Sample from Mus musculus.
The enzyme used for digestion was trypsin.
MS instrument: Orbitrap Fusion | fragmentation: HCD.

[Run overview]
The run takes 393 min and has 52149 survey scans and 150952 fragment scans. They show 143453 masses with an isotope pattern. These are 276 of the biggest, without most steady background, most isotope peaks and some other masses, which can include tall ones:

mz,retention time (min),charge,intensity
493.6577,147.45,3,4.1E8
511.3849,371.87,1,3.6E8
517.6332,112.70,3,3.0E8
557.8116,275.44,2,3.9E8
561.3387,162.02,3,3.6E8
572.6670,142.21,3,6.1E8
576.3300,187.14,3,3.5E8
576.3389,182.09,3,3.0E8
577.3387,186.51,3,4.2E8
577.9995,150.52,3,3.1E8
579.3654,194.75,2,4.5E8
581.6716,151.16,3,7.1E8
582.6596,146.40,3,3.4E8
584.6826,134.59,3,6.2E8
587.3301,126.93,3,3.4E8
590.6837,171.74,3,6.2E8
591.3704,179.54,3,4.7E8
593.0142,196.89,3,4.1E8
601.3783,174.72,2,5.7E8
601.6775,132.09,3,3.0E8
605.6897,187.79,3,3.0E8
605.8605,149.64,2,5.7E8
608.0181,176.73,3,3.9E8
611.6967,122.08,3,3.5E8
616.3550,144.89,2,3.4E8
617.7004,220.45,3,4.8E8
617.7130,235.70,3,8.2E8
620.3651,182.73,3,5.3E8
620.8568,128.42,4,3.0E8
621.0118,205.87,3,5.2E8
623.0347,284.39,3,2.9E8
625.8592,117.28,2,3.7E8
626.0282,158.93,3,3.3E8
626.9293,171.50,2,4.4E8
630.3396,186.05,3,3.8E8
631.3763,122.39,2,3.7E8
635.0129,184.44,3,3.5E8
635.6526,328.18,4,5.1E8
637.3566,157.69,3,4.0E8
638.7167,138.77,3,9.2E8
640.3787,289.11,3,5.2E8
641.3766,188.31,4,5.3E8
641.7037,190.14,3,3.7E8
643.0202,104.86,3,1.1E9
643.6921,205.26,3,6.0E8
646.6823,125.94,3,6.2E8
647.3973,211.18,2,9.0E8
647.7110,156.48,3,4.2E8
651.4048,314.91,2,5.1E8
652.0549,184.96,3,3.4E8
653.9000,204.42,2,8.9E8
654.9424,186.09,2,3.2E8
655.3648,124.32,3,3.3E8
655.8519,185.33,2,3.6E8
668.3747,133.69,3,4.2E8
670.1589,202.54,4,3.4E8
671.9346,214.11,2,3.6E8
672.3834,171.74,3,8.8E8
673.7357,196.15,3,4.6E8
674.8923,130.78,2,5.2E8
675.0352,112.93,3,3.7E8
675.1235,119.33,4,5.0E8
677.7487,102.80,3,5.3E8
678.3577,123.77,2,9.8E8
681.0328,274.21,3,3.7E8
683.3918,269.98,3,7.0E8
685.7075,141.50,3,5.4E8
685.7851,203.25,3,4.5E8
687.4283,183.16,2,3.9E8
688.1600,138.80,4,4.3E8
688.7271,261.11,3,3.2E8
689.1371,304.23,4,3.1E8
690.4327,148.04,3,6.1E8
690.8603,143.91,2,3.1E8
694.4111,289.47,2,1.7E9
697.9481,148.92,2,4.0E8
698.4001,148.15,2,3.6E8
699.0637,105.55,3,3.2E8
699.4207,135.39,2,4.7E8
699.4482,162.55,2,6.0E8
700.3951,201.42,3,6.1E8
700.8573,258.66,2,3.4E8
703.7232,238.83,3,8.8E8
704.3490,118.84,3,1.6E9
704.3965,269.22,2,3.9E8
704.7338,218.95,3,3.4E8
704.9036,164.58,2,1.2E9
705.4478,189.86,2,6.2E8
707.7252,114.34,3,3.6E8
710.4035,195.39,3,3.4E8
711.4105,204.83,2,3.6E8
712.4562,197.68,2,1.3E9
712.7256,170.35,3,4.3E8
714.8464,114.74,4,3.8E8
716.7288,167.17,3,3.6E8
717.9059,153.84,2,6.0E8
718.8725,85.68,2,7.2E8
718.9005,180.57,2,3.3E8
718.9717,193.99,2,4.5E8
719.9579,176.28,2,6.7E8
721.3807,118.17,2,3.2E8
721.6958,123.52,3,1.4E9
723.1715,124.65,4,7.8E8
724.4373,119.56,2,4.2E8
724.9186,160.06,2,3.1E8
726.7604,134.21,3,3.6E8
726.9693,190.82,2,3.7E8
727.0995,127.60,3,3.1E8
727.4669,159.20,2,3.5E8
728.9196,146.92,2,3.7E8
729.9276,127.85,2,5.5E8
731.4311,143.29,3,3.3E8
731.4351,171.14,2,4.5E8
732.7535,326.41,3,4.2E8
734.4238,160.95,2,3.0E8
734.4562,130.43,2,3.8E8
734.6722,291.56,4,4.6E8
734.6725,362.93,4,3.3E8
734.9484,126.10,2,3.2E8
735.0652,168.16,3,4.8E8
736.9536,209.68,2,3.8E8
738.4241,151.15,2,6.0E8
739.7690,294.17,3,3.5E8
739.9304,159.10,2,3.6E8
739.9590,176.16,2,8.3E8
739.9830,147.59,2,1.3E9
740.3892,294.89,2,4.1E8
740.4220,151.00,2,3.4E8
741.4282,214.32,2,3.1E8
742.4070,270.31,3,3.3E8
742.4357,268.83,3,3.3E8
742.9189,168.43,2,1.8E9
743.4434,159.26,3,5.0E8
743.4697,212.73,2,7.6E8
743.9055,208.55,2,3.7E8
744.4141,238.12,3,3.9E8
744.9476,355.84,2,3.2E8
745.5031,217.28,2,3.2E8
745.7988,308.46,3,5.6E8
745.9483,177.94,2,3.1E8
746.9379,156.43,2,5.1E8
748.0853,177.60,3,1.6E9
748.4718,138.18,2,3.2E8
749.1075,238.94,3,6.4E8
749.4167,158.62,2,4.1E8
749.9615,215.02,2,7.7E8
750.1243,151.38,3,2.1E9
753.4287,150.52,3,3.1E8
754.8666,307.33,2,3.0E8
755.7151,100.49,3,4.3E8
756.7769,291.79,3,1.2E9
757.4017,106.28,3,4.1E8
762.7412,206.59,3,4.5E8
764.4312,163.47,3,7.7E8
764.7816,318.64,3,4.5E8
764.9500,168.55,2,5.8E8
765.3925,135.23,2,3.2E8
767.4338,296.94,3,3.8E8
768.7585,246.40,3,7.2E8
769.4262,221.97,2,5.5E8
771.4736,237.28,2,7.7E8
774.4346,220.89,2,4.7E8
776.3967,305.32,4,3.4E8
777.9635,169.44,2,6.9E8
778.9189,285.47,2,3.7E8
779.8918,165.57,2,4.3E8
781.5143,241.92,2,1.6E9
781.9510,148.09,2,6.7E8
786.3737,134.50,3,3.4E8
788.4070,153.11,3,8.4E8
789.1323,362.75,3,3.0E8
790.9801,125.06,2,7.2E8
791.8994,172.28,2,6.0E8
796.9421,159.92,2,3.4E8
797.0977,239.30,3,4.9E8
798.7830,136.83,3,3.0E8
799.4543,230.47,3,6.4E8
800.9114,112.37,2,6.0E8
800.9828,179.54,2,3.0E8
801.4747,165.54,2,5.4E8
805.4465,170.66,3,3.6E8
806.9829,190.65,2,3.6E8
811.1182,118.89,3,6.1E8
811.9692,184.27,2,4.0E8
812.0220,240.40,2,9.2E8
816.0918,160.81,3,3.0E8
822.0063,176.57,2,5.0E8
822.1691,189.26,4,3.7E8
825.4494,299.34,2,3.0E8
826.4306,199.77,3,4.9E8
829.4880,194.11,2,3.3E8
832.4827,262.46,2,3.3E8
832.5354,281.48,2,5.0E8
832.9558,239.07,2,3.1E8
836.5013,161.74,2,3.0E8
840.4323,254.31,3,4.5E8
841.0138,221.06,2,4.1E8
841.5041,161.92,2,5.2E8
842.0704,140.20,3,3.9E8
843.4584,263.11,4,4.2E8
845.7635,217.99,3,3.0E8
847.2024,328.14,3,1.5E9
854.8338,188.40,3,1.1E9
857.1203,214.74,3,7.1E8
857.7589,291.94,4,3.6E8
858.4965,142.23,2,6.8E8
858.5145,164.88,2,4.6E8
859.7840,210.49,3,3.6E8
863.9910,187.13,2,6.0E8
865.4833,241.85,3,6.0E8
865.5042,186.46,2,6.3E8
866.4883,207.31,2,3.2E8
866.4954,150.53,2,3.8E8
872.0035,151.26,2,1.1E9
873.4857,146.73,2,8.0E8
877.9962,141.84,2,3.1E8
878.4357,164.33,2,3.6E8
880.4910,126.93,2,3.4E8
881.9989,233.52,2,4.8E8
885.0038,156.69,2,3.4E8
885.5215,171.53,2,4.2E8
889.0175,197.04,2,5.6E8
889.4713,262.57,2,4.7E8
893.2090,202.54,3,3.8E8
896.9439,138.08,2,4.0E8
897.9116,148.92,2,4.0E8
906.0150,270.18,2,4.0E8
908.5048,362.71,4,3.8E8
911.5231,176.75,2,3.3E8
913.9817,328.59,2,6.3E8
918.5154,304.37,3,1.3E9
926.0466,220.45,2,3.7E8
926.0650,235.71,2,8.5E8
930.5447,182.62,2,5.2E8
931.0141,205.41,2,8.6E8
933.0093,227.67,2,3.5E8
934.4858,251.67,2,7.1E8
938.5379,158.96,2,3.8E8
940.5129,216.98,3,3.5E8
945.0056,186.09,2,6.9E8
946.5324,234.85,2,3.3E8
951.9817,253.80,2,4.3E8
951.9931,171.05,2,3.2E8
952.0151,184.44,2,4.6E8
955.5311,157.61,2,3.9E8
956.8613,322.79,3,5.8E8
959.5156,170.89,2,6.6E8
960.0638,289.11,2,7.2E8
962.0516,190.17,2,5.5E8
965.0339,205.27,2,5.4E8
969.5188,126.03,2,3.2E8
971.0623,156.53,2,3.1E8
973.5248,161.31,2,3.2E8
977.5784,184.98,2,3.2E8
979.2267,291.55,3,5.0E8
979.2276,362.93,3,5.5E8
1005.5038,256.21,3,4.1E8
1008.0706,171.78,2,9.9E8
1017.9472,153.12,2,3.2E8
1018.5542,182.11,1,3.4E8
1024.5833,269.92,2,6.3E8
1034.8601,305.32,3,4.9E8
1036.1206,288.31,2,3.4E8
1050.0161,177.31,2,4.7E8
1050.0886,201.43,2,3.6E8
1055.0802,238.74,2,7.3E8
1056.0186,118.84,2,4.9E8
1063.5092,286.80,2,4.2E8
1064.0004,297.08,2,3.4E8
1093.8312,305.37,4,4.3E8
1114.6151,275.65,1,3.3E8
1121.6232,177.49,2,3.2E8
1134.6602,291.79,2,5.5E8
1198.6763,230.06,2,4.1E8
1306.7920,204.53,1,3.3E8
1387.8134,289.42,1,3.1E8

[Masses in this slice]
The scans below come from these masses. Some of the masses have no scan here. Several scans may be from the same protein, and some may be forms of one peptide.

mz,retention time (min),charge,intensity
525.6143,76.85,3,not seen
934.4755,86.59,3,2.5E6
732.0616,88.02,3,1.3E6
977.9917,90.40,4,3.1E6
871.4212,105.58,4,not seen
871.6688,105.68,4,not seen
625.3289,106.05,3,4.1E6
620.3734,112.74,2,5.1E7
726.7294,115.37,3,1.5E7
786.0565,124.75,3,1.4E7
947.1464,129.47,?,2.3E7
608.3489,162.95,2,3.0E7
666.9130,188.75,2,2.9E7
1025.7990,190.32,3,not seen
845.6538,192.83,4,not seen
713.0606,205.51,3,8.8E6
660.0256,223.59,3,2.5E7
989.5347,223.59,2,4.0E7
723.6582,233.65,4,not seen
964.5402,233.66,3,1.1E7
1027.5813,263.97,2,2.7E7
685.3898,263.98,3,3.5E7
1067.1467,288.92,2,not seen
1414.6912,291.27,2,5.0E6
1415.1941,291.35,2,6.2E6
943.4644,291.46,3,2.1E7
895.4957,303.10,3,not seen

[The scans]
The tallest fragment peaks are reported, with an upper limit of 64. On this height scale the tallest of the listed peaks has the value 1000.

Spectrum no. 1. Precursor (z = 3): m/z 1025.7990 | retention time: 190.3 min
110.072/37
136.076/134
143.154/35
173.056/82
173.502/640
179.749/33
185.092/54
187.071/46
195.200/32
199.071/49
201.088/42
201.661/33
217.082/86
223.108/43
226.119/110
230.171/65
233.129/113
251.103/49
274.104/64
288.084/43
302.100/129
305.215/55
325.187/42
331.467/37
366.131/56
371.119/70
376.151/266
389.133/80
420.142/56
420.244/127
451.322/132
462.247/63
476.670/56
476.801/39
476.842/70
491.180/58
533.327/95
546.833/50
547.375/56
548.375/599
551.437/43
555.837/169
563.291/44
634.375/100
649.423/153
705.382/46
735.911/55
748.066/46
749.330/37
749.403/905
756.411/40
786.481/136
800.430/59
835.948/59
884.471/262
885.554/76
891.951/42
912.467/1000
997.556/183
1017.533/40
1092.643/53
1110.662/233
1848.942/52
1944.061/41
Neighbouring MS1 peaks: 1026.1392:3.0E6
Sequence: DGESYDPYDFSEAETQMPQVHTPK(tmtpro)
Probability: 99%
Assigned peaks:
* 548.375 = y2
* 376.151 = internal YDP
* 1110.662 = y7
* 555.837 = y7++
* 649.423 = y3
* 786.481 = y4
* 136.076 = Y immonium
* 451.322 = y1
* 302.100 = b3
* 173.056 = b2
* 389.133 = b4
* 885.554 = y5
* 371.119 = b4-H2O
* 274.104 = a3
* 462.247 = internal PQVH
* 800.430 = y11++
* 835.948 = y12++
* 491.180 = internal DPYD
* 366.131 = internal SYD
* 305.215 = cleaved tag
* 735.911 = y10++
* 1092.643 = y7-H2O
* 546.833 = y7-H2O++
* 891.951 = y13-NH3++
* 325.187 = internal PQV
* 1017.533 = y15++
* 110.072 = H immonium

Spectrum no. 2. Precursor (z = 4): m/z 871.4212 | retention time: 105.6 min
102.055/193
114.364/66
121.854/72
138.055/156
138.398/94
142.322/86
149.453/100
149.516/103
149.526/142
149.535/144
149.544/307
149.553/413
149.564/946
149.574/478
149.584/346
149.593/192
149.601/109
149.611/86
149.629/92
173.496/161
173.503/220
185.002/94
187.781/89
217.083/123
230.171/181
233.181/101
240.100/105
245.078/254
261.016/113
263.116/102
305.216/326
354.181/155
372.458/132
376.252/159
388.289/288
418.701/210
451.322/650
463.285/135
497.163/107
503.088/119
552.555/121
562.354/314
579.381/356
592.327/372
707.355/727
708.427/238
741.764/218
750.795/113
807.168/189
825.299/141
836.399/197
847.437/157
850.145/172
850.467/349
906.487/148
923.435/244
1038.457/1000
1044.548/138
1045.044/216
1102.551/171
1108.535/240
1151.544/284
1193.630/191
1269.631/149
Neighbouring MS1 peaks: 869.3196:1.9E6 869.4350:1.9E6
Sequence: (tmtpro)-ASEDESDLEDEEEK(tmtpro)SQEDTEQK(tmtpro)
Probability: 99%
Assigned peaks:
* 1038.457 = b7
* 707.355 = b4
* 451.322 = y1
* 592.327 = b3
* 579.381 = y2
* 305.216 = cleaved tag
* 562.354 = y2-NH3
* 1151.544 = b8
* 923.435 = b6
* 708.427 = y3
* 1045.044 = y12++ iso1
* 836.399 = b5
* 102.055 = E immonium
* 376.252 = b1
* 906.487 = y5-H2O
* 1044.548 = y12++
* 463.285 = b2

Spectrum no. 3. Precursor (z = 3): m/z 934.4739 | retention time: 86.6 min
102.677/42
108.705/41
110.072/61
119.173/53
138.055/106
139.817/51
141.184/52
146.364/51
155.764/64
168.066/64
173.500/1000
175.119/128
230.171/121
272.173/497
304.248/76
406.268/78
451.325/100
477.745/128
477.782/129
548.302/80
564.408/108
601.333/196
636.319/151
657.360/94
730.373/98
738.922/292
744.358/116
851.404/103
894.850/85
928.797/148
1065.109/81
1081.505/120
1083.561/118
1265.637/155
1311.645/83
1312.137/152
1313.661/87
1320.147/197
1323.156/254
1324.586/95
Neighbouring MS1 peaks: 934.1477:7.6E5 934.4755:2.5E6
Sequence: (tmtpro)-TDDSQETQDSQK(tmtpro)VELSEPR picked at isotope +1
Probability: 98%
Assigned peaks:
* 272.173 = y2
* 738.922 = y10++
* 601.333 = y5
* 636.319 = b3
* 175.119 = y1
* 1081.505 = b7
* 851.404 = b5
* 730.373 = y6
* 1324.586 = b9
* 1313.661 = b18++
* 406.268 = b1

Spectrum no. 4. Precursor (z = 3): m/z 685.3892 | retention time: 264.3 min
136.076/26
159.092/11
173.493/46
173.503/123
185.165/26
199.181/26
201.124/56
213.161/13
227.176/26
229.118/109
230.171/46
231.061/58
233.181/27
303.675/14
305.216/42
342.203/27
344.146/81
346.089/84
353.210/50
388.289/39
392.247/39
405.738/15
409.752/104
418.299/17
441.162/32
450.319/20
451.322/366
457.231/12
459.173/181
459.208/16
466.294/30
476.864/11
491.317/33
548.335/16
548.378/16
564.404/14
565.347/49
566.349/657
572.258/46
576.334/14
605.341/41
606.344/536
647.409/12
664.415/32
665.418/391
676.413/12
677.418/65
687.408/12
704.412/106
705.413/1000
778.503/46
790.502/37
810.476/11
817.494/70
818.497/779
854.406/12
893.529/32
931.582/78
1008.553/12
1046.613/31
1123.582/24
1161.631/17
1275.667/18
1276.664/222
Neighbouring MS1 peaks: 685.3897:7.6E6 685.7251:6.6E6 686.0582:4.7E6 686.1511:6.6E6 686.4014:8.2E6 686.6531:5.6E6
Sequence: (tmtpro)-SVDVILDDDLVDK(tmtpro)
Probability: 99%
Assigned peaks:
* 705.413 = b4
* 818.497 = b5
* 566.349 = y2
* 606.344 = b3
* 665.418 = y3
* 451.322 = y1
* 1276.664 = b9
* 459.173 = internal LDDD
* 229.118 = internal LD
* 346.089 = internal DDD
* 344.146 = internal LDD
* 931.582 = b6
* 677.418 = a4
* 231.061 = internal DD
* 201.124 = internal LD-CO
* 778.503 = y4
* 305.216 = cleaved tag
* 392.247 = b1
* 790.502 = a5
* 491.317 = b2
* 893.529 = y5
* 1046.613 = b7
* 342.203 = internal ILD
* 199.181 = internal IL-CO
* 227.176 = internal IL
* 185.165 = internal VI-CO
* 1123.582 = y7
* 1161.631 = b8
* 548.335 = y2-H2O
* 213.161 = internal VI
* 647.409 = y3-H2O
* 457.231 = internal ILDD
* 1008.553 = y6
* 687.408 = b4-H2O

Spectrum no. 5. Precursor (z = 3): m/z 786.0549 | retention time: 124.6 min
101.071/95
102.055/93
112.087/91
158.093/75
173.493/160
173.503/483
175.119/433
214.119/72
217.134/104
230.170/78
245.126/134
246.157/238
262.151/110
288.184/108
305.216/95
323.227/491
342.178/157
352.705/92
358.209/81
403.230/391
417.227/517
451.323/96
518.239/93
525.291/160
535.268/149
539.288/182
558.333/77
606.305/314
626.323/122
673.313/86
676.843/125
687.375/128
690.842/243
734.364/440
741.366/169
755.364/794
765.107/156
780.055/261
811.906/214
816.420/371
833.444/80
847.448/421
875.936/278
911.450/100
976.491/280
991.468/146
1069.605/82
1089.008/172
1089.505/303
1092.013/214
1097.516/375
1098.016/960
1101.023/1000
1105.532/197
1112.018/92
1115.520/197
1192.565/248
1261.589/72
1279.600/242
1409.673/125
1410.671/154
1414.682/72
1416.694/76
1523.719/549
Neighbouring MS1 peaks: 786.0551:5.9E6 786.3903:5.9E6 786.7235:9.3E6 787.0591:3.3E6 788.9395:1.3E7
Sequence: (tmtpro)-NREEPFSSEEIQAC(cam)LSR
Probability: 99%
Assigned peaks:
* 755.364 = b10++
* 1523.719 = y13
* 417.227 = b4++
* 734.364 = y6
* 175.119 = y1
* 847.448 = y7
* 816.420 = b4-NH3
* 606.305 = y5
* 976.491 = y8
* 875.936 = b12++
* 780.055 = precursor-H2O+++
* 1192.565 = y10
* 690.842 = b9++
* 1279.600 = y11
* 811.906 = b11++
* 1105.532 = y9
* 539.288 = b6++
* 535.268 = y4
* 991.468 = b14++
* 245.126 = y2-NH3
* 687.375 = b3-NH3
* 626.323 = b8++
* 262.151 = y2
* 288.184 = b2++
* 911.450 = b13++
* 101.071 = Q immonium
* 305.216 = cleaved tag
* 102.055 = E immonium
* 518.239 = y4-NH3
* 352.705 = b3++
* 112.087 = R-NH3 immonium
* 358.209 = y3-NH3
* 833.444 = b4
* 558.333 = b2-NH3
* 158.093 = y1-NH3
* 1261.589 = y11-H2O

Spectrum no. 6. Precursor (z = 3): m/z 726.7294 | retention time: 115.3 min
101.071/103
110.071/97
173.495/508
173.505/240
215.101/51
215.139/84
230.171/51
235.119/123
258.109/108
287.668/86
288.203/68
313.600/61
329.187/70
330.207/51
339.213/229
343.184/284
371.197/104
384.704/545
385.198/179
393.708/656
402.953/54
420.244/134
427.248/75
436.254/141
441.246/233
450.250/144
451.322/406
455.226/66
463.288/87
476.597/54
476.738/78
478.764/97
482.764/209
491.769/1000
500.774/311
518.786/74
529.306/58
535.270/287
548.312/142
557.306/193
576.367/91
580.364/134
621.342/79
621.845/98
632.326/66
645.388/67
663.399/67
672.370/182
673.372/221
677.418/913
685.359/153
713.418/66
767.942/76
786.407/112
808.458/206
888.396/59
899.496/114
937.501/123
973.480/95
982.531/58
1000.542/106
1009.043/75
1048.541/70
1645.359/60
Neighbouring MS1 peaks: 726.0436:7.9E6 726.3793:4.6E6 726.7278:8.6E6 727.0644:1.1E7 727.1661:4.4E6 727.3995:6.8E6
Sequence: (tmtpro)-DHQTITIQEMPEK(tmtpro)
Probability: 99%
Assigned peaks:
* 491.769 = b6-H2O++
* 677.418 = y3
* 393.708 = b4++
* 384.704 = b4-H2O++
* 451.322 = y1
* 500.774 = b6++
* 343.184 = b3++
* 441.246 = b5-H2O++
* 339.213 = y3++
* 808.458 = y4
* 557.306 = b2
* 385.198 = b4-NH3++
* 685.359 = b3
* 450.250 = b5++
* 548.312 = b7-H2O++
* 420.244 = b1
* 580.364 = y2
* 937.501 = y5
* 899.496 = b5
* 786.407 = b4
* 258.109 = internal QE
* 1000.542 = b6
* 371.197 = internal IQE
* 101.071 = Q immonium
* 621.845 = b8++ iso1
* 110.071 = H immonium
* 215.139 = internal TI
* 621.342 = b8++
* 1048.541 = y6-NH3
* 982.531 = b6-H2O
* 529.306 = a2
* 330.207 = y3-H2O++

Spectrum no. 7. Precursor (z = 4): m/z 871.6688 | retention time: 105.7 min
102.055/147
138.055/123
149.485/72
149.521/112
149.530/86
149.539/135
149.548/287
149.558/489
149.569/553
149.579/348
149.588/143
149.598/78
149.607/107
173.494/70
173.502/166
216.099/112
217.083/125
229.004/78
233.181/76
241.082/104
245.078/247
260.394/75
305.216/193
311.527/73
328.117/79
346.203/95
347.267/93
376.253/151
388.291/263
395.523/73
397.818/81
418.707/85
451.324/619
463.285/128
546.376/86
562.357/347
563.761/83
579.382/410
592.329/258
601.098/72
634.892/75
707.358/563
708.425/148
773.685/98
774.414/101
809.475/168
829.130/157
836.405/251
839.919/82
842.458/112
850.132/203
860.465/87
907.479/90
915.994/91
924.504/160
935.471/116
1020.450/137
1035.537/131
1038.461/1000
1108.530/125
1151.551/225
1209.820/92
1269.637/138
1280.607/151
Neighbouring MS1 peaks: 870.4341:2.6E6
Compared with scan 2, this peptide measures about 0.99 Da heavier. Recurring here: that scan's b3, b4, b5, b7, b8, y1, y2 and y3.
Sequence: (tmtpro)-ASEDESDLEDEEEK(tmtpro)SQ(deam)EDTEQK(tmtpro)
Probability: 70%
Also possible: (tmtpro)-ASEDESDLEDEEEK(tmtpro)SQEDTEQK(tmtpro) picked at isotope +1 15%
Assigned peaks, assuming the first:
* 1038.461 = b7
* 451.324 = y1
* 707.358 = b4
* 579.382 = y2
* 562.357 = y2-NH3
* 592.329 = b3
* 836.405 = b5
* 245.078 = internal ED
* 1151.551 = b8
* 305.216 = cleaved tag
* 809.475 = y4
* 924.504 = y5
* 376.253 = b1
* 708.425 = y3
* 102.055 = E immonium
* 1020.450 = b7-H2O
* 1035.537 = y6-H2O
* 463.285 = b2
* 217.083 = internal SE
* 842.458 = y9-H2O++
* 346.203 = y3-NH3++
* 915.994 = y10++
* 907.479 = y5-NH3

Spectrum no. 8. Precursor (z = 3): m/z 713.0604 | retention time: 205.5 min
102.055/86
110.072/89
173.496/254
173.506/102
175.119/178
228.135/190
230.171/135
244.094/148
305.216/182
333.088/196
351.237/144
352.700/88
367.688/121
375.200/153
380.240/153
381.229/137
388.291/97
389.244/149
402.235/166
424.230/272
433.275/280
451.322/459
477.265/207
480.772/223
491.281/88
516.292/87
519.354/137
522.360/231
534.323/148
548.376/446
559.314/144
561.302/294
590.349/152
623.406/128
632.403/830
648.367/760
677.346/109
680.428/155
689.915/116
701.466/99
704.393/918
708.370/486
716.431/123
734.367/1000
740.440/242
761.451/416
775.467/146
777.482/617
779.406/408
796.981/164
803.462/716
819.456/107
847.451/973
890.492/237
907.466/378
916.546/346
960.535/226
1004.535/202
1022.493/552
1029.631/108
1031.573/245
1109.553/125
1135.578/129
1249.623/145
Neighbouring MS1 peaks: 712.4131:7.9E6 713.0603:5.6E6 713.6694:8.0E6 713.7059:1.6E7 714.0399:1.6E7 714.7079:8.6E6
Sequence: unidentified

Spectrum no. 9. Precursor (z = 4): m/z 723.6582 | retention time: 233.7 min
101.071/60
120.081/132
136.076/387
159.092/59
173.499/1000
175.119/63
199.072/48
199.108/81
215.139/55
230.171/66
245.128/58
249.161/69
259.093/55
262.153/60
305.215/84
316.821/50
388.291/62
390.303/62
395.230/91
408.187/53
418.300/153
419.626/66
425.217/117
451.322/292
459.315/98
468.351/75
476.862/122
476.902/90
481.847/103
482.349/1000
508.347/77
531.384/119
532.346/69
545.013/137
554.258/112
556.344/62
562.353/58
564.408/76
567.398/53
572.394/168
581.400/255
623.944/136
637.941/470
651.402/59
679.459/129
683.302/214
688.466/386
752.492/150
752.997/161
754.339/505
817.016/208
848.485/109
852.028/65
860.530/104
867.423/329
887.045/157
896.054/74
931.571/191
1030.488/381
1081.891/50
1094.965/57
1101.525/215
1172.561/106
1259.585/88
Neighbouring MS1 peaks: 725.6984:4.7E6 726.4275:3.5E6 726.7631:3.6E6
Sequence: (tmtpro)-IIK(tmtpro)PTLTQESAAYIAEEYSR
Probability: 99%
Assigned peaks:
* 482.349 = b3++
* 754.339 = y6
* 637.941 = b6++
* 136.076 = Y immonium
* 688.466 = b7++
* 1030.488 = y8
* 867.423 = y7
* 581.400 = b5++
* 1101.525 = y9
* 683.302 = y5
* 817.016 = b9++
* 931.571 = b12++
* 572.394 = b5-H2O++
* 752.997 = b8++ iso1
* 887.045 = b11-H2O++
* 418.300 = b1
* 752.492 = b8++
* 679.459 = b7-H2O++
* 531.384 = b2
* 425.217 = y3
* 554.258 = y4
* 1172.561 = y10
* 860.530 = b10++
* 1259.585 = y11
* 305.215 = cleaved tag
* 199.108 = internal PT
* 896.054 = b11++
* 852.028 = b10-NH3++
* 175.119 = y1
* 390.303 = a1
* 262.153 = y2
* 101.071 = Q immonium
* 245.128 = y2-NH3
* 259.093 = internal EE
* 215.139 = internal TL
* 408.187 = y3-NH3

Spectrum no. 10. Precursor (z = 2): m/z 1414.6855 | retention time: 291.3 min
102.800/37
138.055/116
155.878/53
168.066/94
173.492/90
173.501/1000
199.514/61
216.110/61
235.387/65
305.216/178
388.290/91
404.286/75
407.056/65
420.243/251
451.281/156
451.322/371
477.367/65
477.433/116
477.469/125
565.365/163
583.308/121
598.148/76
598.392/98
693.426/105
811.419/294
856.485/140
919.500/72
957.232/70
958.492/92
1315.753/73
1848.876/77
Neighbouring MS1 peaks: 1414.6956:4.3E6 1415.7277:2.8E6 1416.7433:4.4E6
Sequence: (tmtpro)-DYLDFLDDEEDQGIYQNK(tmtpro)
Probability: 90%
Assigned peaks:
* 451.322 = y1
* 811.419 = b4
* 420.243 = b1
* 305.216 = cleaved tag
* 565.365 = y2
* 856.485 = y4
* 583.308 = b2
* 693.426 = y3
* 958.492 = b5

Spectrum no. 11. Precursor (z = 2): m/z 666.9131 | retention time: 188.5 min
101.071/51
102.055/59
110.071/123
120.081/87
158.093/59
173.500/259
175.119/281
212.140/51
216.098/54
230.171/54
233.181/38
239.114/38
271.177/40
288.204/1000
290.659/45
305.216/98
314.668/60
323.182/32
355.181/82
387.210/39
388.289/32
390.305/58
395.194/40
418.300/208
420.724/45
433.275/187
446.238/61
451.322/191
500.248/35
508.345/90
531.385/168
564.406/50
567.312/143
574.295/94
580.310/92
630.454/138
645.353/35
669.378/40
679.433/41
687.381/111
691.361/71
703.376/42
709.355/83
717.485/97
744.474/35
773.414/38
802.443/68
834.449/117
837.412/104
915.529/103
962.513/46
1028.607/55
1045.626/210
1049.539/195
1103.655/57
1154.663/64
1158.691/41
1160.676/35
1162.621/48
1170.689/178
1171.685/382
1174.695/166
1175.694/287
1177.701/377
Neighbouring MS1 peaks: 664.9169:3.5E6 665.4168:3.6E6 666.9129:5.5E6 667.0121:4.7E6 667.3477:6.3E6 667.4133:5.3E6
Sequence: (tmtpro)-LIVSVNDLR
Probability: 99%
Assigned peaks:
* 288.204 = y2
* 175.119 = y1
* 1045.626 = b7
* 418.300 = b1
* 531.385 = b2
* 630.454 = b3
* 915.529 = y8
* 305.216 = cleaved tag
* 717.485 = b4
* 802.443 = y7
* 158.093 = y1-NH3
* 390.305 = a1
* 1028.607 = b7-NH3
* 703.376 = y6
* 271.177 = y2-NH3
* 500.248 = y4-NH3
Probable co-eluting peptide: (tmtpro)-QM(ox)EQISQFLQAAER [z=3] - y4 446.238, y5 574.295, b2 580.310, y6 687.381, b3 709.355, y7 834.449, b4 837.412, y8 962.513, y9 1049.539, y10 1162.621

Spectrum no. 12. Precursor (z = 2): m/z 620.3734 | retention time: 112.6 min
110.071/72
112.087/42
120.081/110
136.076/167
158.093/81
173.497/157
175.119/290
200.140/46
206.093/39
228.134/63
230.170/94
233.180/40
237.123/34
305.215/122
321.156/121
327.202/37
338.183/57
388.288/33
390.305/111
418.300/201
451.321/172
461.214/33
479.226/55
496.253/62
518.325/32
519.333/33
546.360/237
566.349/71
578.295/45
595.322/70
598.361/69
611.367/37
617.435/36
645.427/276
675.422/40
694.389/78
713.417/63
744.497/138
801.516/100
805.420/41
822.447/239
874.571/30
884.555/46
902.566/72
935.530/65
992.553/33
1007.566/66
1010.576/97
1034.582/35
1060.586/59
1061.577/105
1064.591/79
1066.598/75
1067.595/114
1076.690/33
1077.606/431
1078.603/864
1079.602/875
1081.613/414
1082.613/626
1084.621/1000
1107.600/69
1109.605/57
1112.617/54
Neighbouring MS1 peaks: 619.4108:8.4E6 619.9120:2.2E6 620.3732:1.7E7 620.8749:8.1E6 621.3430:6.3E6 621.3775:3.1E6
Sequence: (tmtpro)-IQVVGTYR
Probability: 99%
Assigned peaks:
* 175.119 = y1
* 645.427 = b3
* 822.447 = y7
* 546.360 = b2
* 418.300 = b1
* 136.076 = Y immonium
* 744.497 = b4
* 305.215 = cleaved tag
* 321.156 = y2-NH3
* 390.305 = a1
* 801.516 = b5
* 158.093 = y1-NH3
* 694.389 = y6
* 902.566 = b6
* 595.322 = y5
* 496.253 = y4
* 338.183 = y2
* 479.226 = y4-NH3
* 884.555 = b6-H2O
* 578.295 = y5-NH3
* 112.087 = R-NH3 immonium
* 805.420 = y7-NH3
* 611.367 = precursor-H2O++
* 327.202 = internal QVV
* 617.435 = a3
* 874.571 = a6

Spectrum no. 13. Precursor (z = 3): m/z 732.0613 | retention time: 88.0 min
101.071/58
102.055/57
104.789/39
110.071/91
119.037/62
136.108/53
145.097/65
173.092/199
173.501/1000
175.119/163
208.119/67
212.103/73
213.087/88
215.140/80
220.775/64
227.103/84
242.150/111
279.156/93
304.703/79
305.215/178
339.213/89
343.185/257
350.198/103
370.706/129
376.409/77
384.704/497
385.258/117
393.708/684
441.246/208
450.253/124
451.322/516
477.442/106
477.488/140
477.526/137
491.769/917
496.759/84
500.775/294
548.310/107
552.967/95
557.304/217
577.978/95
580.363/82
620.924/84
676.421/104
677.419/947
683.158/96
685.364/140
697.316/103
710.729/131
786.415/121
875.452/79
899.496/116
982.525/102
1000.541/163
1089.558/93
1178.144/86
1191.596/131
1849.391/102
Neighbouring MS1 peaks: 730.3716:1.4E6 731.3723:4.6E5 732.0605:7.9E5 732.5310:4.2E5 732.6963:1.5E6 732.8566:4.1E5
Against scan 6, the neutral mass is about 16.00 Da heavier. Recurring here: scan 6's b5, b5++, b6, b6++, y1, y2, y3 and y3++.
Sequence: (tmtpro)-DHQTITIQEM(ox)PEK(tmtpro)
Probability: 99%
Assigned peaks:
* 677.419 = y3
* 491.769 = b6-H2O++
* 393.708 = b4++
* 451.322 = y1
* 384.704 = b4-H2O++
* 500.775 = b6++
* 343.185 = b3++
* 557.304 = b2
* 441.246 = b5-H2O++
* 305.215 = cleaved tag
* 1000.541 = b6
* 685.364 = b3
* 710.729 = precursor-CH4SO+++
* 450.253 = b5++
* 786.415 = b4
* 899.496 = b5
* 242.150 = internal IQ
* 548.310 = b7-H2O++
* 982.525 = b6-H2O
* 279.156 = b2++
* 110.071 = H immonium
* 339.213 = y3++
* 227.103 = internal PE
* 580.363 = y2
* 215.140 = internal TI
* 101.071 = Q immonium
* 102.055 = E immonium

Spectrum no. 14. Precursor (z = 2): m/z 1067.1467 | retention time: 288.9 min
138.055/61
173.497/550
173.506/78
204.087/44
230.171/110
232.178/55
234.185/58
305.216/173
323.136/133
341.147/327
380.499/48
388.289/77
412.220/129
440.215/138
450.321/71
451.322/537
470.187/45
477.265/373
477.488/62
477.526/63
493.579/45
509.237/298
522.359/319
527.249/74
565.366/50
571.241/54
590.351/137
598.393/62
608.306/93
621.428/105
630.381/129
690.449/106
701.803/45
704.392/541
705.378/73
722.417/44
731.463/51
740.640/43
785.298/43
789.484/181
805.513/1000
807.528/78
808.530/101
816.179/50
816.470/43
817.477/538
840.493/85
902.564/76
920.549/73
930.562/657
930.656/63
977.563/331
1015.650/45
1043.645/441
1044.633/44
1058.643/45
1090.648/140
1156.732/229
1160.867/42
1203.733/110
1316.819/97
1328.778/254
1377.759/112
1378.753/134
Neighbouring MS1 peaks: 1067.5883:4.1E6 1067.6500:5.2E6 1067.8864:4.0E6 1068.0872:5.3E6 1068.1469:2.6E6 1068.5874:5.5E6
Sequence: (tmtpro)-GDINILLIGDPSVAK(tmtpro)
Probability: 99%
Assigned peaks:
* 805.513 = y5
* 930.562 = b6
* 704.392 = b4
* 817.477 = b5
* 451.322 = y1
* 1043.645 = b7
* 477.265 = b2
* 977.563 = y7
* 522.359 = y2
* 1328.778 = b10
* 1156.732 = b8
* 789.484 = a5
* 305.216 = cleaved tag
* 1090.648 = y8
* 590.351 = b3
* 1203.733 = y9
* 690.449 = y4-H2O
* 621.428 = y3
* 1316.819 = y10
* 902.564 = a6
* 920.549 = y6
* 1058.643 = precursor-NH3++
* 1015.650 = a7

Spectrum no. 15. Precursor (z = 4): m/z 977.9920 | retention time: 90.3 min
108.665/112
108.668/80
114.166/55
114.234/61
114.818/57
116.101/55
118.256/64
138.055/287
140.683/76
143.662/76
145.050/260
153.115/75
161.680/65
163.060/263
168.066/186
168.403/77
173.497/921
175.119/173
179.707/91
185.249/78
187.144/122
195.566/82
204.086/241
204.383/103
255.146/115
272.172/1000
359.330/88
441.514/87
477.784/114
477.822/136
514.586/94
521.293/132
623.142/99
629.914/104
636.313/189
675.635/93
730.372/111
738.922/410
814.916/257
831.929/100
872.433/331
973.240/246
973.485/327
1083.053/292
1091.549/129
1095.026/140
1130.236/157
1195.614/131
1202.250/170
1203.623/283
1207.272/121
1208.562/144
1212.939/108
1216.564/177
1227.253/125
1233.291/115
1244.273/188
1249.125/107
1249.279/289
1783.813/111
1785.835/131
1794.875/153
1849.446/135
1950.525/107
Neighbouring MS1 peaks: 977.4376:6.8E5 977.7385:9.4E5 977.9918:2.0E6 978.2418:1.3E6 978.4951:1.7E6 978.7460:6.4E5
Sequence: (tmtpro)-TDDSQEK(tmtpro)TDDSQETQDSQK(tmtpro)VELSEPR picked at isotope +1
Probability: 90%
Assigned peaks:
* 272.172 = y2
* 738.922 = y10++
* 872.433 = b10++
* 973.485 = precursor-NH3++++
* 1083.053 = y16++
* 814.916 = b9++
* 973.240 = precursor-H2O++++
* 636.313 = b3
* 1216.564 = b16++
* 175.119 = y1
* 1095.026 = b14++
* 521.293 = b2
* 1091.549 = y23+++
* 255.146 = y2-NH3
* 730.372 = y6
* 1212.939 = b24+++

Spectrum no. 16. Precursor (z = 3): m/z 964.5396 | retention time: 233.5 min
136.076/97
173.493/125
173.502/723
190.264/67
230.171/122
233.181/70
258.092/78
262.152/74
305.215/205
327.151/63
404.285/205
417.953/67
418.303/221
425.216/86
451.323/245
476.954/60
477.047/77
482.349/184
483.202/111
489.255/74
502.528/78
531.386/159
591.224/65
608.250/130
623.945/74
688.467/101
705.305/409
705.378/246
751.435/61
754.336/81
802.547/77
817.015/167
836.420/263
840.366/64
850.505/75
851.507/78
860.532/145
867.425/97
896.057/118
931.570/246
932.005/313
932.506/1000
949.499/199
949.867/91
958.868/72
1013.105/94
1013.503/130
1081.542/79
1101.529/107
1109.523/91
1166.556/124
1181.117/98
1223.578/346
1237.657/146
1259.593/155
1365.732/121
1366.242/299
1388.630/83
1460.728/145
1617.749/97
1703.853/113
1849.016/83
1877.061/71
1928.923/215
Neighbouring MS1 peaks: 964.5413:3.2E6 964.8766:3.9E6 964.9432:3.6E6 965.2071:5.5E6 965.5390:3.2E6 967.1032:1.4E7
The same neutral mass as scan 9, in a different charge state and at about the same time. Recurring here: that scan's b11++, b12++, y2, y3, y6, y7, y9 and y11.
Sequence: (tmtpro)-IIK(tmtpro)PTLTQESAAYIAEEYSR
Probability: 99%
Assigned peaks:
* 931.570 = b12++
* 418.303 = b1
* 1928.923 = y17
* 305.215 = cleaved tag
* 482.349 = b3++
* 817.015 = b9++
* 531.386 = b2
* 1259.593 = y11
* 1237.657 = y19++
* 860.532 = b10++
* 896.057 = b11++
* 1101.529 = y9
* 688.467 = b7++
* 1181.117 = y18++
* 136.076 = Y immonium
* 867.425 = y7
* 1617.749 = y14
* 1013.105 = b13++
* 425.216 = y3
* 1388.630 = y12
* 754.336 = y6
* 262.152 = y2
* 958.868 = precursor-NH3+++

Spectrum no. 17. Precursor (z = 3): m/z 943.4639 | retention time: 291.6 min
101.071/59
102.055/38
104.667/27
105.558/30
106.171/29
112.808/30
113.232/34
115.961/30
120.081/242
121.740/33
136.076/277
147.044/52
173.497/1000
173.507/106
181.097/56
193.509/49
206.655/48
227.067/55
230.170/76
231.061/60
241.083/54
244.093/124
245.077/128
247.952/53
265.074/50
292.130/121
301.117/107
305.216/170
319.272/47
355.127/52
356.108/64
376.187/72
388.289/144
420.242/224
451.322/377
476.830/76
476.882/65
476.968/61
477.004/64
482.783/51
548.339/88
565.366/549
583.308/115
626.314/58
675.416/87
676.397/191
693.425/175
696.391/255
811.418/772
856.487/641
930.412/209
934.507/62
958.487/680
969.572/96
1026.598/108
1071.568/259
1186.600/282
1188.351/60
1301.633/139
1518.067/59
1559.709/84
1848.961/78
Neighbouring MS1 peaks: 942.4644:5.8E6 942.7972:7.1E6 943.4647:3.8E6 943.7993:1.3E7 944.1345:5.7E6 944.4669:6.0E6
The same neutral mass as scan 10, at another charge and at about the same time. Recurring here: that scan's b1, b2, b4, b5, y1, y2, y3 and y4.
Sequence: (tmtpro)-DYLDFLDDEEDQGIYQNK(tmtpro)
Probability: 99%
Assigned peaks:
* 811.418 = b4
* 958.487 = b5
* 856.487 = y4
* 565.366 = y2
* 451.322 = y1
* 1186.600 = b7
* 136.076 = Y immonium
* 1071.568 = b6
* 696.391 = b3
* 120.081 = F immonium
* 420.242 = b1
* 676.397 = y3-NH3
* 693.425 = y3
* 305.216 = cleaved tag
* 1301.633 = b8
* 245.077 = internal DE
* 244.093 = internal DQ
* 292.130 = internal YQ
* 583.308 = b2
* 1026.598 = y6
* 301.117 = internal DQG
* 969.572 = y5
* 548.339 = y2-NH3
* 675.416 = y3-H2O
* 1559.709 = b10
* 376.187 = internal LDF
* 231.061 = internal DD
* 101.071 = Q immonium
* 227.067 = internal DE-H2O
* 102.055 = E immonium

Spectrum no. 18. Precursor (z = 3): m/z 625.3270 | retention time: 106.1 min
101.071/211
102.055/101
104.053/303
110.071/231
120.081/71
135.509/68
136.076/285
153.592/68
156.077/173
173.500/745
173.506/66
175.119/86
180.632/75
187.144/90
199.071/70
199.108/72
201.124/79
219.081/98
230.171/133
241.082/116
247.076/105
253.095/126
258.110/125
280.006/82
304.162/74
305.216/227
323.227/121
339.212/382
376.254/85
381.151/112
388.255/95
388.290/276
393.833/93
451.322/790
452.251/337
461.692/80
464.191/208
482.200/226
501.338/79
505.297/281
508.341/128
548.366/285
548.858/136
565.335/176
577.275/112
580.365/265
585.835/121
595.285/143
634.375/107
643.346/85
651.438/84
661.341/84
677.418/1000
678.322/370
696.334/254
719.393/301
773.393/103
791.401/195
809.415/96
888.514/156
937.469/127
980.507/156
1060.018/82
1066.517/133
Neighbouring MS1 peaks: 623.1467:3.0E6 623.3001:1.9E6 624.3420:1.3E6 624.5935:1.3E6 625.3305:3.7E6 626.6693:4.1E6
Relative to scan 6, this peptide measures about 304.21 Da lighter. The peaks in common include that scan's y1, y2, y3 and y3++. Moved by the same mass: that scan's b2 to 253.095, b3 to 381.151, b4 to 482.200, b5 to 595.285, b6 to 696.334.
Sequence: DHQTITIQEMPEK(tmtpro)
Probability: 99%
Assigned peaks:
* 677.418 = y3
* 451.322 = y1
* 339.212 = y3++
* 678.322 = b6-H2O
* 104.053 = M immonium
* 580.365 = y2
* 696.334 = b6
* 110.071 = H immonium
* 305.216 = cleaved tag
* 482.200 = b4
* 101.071 = Q immonium
* 464.191 = b4-H2O
* 791.401 = b7-H2O
* 595.285 = b5
* 1066.517 = b9
* 937.469 = b8
* 253.095 = b2
* 258.110 = internal QE
* 577.275 = b5-H2O
* 381.151 = b3
* 102.055 = E immonium
* 809.415 = b7

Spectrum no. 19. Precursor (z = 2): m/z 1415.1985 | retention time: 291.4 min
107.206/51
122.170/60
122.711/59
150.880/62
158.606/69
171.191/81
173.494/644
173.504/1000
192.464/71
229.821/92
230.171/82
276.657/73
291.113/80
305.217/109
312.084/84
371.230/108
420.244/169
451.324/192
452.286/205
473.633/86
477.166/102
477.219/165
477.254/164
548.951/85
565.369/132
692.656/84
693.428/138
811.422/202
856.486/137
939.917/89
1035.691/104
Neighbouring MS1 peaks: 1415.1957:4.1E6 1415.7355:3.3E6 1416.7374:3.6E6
Sequence: (tmtpro)-DYLDFLDDEEDQGIYQNK(tmtpro) picked at isotope +1
Probability: 90%
Assigned peaks:
* 811.422 = b4
* 451.324 = y1
* 420.244 = b1
* 693.428 = y3
* 856.486 = y4
* 565.369 = y2
* 305.217 = cleaved tag

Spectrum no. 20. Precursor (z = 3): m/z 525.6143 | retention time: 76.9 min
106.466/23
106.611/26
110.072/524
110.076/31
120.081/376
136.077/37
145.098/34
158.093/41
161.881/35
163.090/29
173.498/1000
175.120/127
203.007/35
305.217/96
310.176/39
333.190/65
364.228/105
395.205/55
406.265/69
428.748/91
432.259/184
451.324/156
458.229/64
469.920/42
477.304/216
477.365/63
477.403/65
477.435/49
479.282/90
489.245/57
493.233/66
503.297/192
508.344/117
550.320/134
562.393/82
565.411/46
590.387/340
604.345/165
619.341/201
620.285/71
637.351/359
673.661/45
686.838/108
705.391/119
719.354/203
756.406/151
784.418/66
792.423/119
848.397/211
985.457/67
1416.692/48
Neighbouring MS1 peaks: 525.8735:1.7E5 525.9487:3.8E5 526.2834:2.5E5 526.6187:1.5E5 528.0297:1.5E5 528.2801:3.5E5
Sequence: (tmtpro)-TAIHEVMEQGR
Probability: 99%
Assigned peaks:
* 110.072 = H immonium
* 590.387 = b3
* 477.304 = b2
* 848.397 = y7
* 719.354 = y6
* 175.120 = y1
* 364.228 = b4++
* 305.217 = cleaved tag
* 428.748 = b5++
* 562.393 = a3
* 620.285 = y5
* 406.265 = b1
* 985.457 = y8
* 493.233 = y8++
* 489.245 = y4
* 158.093 = y1-NH3
Probable co-eluting peptide: (tmtpro)-SSASFSTTAVSAR [z=3] - y3 333.190, y4 432.259, b2 479.282, y5 503.297, b3 550.320, y6 604.345, b4 637.351, y7 705.391, b5 784.418, y8 792.423

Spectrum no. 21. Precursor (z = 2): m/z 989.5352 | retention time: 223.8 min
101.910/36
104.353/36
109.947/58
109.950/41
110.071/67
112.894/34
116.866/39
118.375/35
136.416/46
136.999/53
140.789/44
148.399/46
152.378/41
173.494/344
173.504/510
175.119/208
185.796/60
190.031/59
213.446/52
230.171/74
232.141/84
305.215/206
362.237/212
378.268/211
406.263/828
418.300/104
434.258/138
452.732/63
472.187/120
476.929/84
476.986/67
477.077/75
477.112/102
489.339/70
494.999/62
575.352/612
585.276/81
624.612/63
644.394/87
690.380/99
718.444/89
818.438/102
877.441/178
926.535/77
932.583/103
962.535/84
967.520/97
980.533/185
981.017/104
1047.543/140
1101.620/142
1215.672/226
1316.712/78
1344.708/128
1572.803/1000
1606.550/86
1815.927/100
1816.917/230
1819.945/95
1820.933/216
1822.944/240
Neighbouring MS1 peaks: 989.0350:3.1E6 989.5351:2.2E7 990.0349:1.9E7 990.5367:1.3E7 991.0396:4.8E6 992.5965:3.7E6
Sequence: (tmtpro)-TPMENIGLQDSLLSR
Probability: 99%
Assigned peaks:
* 1572.803 = y14
* 406.263 = b1
* 575.352 = y5
* 1215.672 = y11
* 378.268 = a1
* 175.119 = y1
* 305.215 = cleaved tag
* 980.533 = precursor-H2O++
* 877.441 = b5
* 1101.620 = y10
* 1047.543 = b7
* 1344.708 = y12
* 472.187 = internal PMEN
* 981.017 = precursor-NH3++
* 818.438 = y7
* 690.380 = y6

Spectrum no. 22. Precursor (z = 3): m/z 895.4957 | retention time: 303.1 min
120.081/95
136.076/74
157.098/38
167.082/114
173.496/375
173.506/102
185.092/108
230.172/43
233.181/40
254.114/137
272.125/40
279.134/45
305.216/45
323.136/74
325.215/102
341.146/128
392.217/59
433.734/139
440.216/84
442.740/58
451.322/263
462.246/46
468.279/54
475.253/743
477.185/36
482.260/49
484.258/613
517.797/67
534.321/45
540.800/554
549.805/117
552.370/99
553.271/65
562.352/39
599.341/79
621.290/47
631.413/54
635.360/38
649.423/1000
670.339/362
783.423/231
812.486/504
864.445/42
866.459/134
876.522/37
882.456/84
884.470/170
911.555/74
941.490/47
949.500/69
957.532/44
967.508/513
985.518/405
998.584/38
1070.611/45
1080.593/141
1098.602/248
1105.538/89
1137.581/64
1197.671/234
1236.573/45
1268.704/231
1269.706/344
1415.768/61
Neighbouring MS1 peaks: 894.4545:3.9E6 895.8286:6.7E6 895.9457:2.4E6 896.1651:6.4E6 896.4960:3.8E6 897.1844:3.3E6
Sequence: (tmtpro)-YSDLTTLVAFPSSSVYPTK(tmtpro)
Probability: 99%
Assigned peaks:
* 649.423 = y3
* 967.508 = b6-H2O
* 812.486 = y4
* 985.518 = b6
* 670.339 = b3
* 1269.706 = y9
* 451.322 = y1
* 1098.602 = b7
* 1197.671 = b8
* 783.423 = b4
* 1268.704 = b9
* 884.470 = b5
* 1080.593 = b7-H2O
* 254.114 = internal PSS-H2O
* 866.459 = b5-H2O
* 167.082 = internal PS-H2O
* 185.092 = internal PS
* 325.215 = y3++
* 552.370 = y2
* 120.081 = F immonium
* 911.555 = y5
* 136.076 = Y immonium
* 1415.768 = b10
* 468.279 = b1
* 631.413 = y3-H2O
* 621.290 = internal PSSSVY
* 305.216 = cleaved tag
* 1070.611 = a7
* 272.125 = internal PSS
* 157.098 = internal PS-CO
* 998.584 = y6
* 635.360 = y9++

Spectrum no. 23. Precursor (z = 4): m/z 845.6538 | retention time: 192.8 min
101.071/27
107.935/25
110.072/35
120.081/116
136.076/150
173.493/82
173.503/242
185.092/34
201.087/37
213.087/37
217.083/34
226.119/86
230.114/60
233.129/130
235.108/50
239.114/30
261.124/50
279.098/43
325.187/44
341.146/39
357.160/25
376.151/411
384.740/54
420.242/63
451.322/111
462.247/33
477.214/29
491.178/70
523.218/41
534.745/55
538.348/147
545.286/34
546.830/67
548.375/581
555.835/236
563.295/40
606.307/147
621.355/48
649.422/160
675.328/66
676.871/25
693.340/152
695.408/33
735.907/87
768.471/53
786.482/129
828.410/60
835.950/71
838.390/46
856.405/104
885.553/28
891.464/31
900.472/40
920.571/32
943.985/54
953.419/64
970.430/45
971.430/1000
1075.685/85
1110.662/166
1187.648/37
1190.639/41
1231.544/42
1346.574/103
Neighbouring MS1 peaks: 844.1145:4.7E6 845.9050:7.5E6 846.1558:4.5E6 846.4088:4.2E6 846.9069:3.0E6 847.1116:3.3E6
Against scan 1, the neutral mass is about 304.21 Da heavier. Shared peaks include scan 1's y2, y3, y4, y5, y7, y7++, y10++ and y12++. Shifted by that mass: that scan's b3 to 606.307, b4 to 693.340.
Sequence: (tmtpro)-DGESYDPYDFSEAETQMPQVHTPK(tmtpro)
Probability: 99%
Assigned peaks:
* 971.430 = b6
* 548.375 = y2
* 376.151 = internal YDP
* 555.835 = y7++
* 1110.662 = y7
* 649.422 = y3
* 693.340 = b4
* 136.076 = Y immonium
* 606.307 = b3
* 233.129 = internal PY-CO
* 786.482 = y4
* 120.081 = F immonium
* 451.322 = y1
* 856.405 = b5
* 1346.574 = b9
* 735.907 = y10++
* 226.119 = internal PQ
* 835.950 = y12++
* 491.178 = internal DPYD
* 546.830 = y7-H2O++
* 675.328 = b4-H2O
* 953.419 = b6-H2O
* 420.242 = b1
* 230.114 = internal TQ
* 828.410 = a5
* 384.740 = y4-H2O++
* 943.985 = y14++
* 768.471 = y4-H2O
* 235.108 = internal FS
* 261.124 = internal PY
* 621.355 = y8++
* 838.390 = b5-H2O
* 325.187 = internal PQV
* 279.098 = internal YD
* 1231.544 = b8
* 523.218 = internal PYDF
* 900.472 = y13++
* 563.295 = internal PQVHT
* 201.087 = internal EA
* 213.087 = internal DP
* 110.072 = H immonium
* 185.092 = internal DP-CO
* 217.083 = internal ES
* 462.247 = internal PQVH
* 891.464 = y13-H2O++
* 239.114 = internal HT
* 885.553 = y5
* 101.071 = Q immonium
* 676.871 = y9-NH3++
* 357.160 = internal QMP

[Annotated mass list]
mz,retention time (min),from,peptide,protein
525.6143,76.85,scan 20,(tmtpro)-TAIHEVMEQGR,Mcm3
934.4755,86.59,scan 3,(tmtpro)-TDDSQETQDSQK(tmtpro)VELSEPR picked at isotope +1,Mcm3
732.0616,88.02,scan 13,(tmtpro)-DHQTITIQEM(ox)PEK(tmtpro),Mcm3
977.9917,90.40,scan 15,(tmtpro)-TDDSQEK(tmtpro)TDDSQETQDSQK(tmtpro)VELSEPR picked at isotope +1,Mcm3
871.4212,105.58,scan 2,(tmtpro)-ASEDESDLEDEEEK(tmtpro)SQEDTEQK(tmtpro),Mcm3
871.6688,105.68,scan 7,(tmtpro)-ASEDESDLEDEEEK(tmtpro)SQ(deam)EDTEQK(tmtpro) (uncertain),Mcm3
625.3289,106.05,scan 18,DHQTITIQEMPEK(tmtpro),Mcm3
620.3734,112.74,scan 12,(tmtpro)-IQVVGTYR,Mcm3
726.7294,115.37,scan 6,(tmtpro)-DHQTITIQEMPEK(tmtpro),Mcm3
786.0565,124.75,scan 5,(tmtpro)-NREEPFSSEEIQAC(cam)LSR,Mcm3
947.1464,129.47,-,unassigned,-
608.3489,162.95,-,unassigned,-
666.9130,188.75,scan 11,(tmtpro)-LIVSVNDLR,Mcm3
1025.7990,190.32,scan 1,DGESYDPYDFSEAETQMPQVHTPK(tmtpro),Mcm3
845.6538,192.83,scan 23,(tmtpro)-DGESYDPYDFSEAETQMPQVHTPK(tmtpro),Mcm3
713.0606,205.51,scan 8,unassigned,-
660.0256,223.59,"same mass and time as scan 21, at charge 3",(tmtpro)-TPMENIGLQDSLLSR,Mcm3
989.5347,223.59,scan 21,(tmtpro)-TPMENIGLQDSLLSR,Mcm3
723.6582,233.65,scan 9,(tmtpro)-IIK(tmtpro)PTLTQESAAYIAEEYSR,Mcm3
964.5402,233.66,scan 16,(tmtpro)-IIK(tmtpro)PTLTQESAAYIAEEYSR,Mcm3
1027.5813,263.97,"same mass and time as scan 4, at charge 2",(tmtpro)-SVDVILDDDLVDK(tmtpro),Mcm3
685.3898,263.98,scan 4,(tmtpro)-SVDVILDDDLVDK(tmtpro),Mcm3
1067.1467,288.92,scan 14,(tmtpro)-GDINILLIGDPSVAK(tmtpro),Mcm3
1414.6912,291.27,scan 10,(tmtpro)-DYLDFLDDEEDQGIYQNK(tmtpro),Mcm3
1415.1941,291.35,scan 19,(tmtpro)-DYLDFLDDEEDQGIYQNK(tmtpro) picked at isotope +1,Mcm3
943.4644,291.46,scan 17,(tmtpro)-DYLDFLDDEEDQGIYQNK(tmtpro),Mcm3
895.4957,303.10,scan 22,(tmtpro)-YSDLTTLVAFPSSSVYPTK(tmtpro),Mcm3

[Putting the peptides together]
- Scans 1, 2, 3, 4, 5, 6, 7, 9, 10, 11, 12, 13, 14, 15, 16, 17, 18, 19, 20, 21, 22 and 23: 15 peptides of DNA replication licensing factor MCM3 (Mcm3, P25206). These scans cover residues 18-35, 47-55, 159-177, 195-207, 216-228, 235-242, 337-351, 420-430, 464-478, 577-596, 667-688, 698-747 and 779-795 of its 812 residues.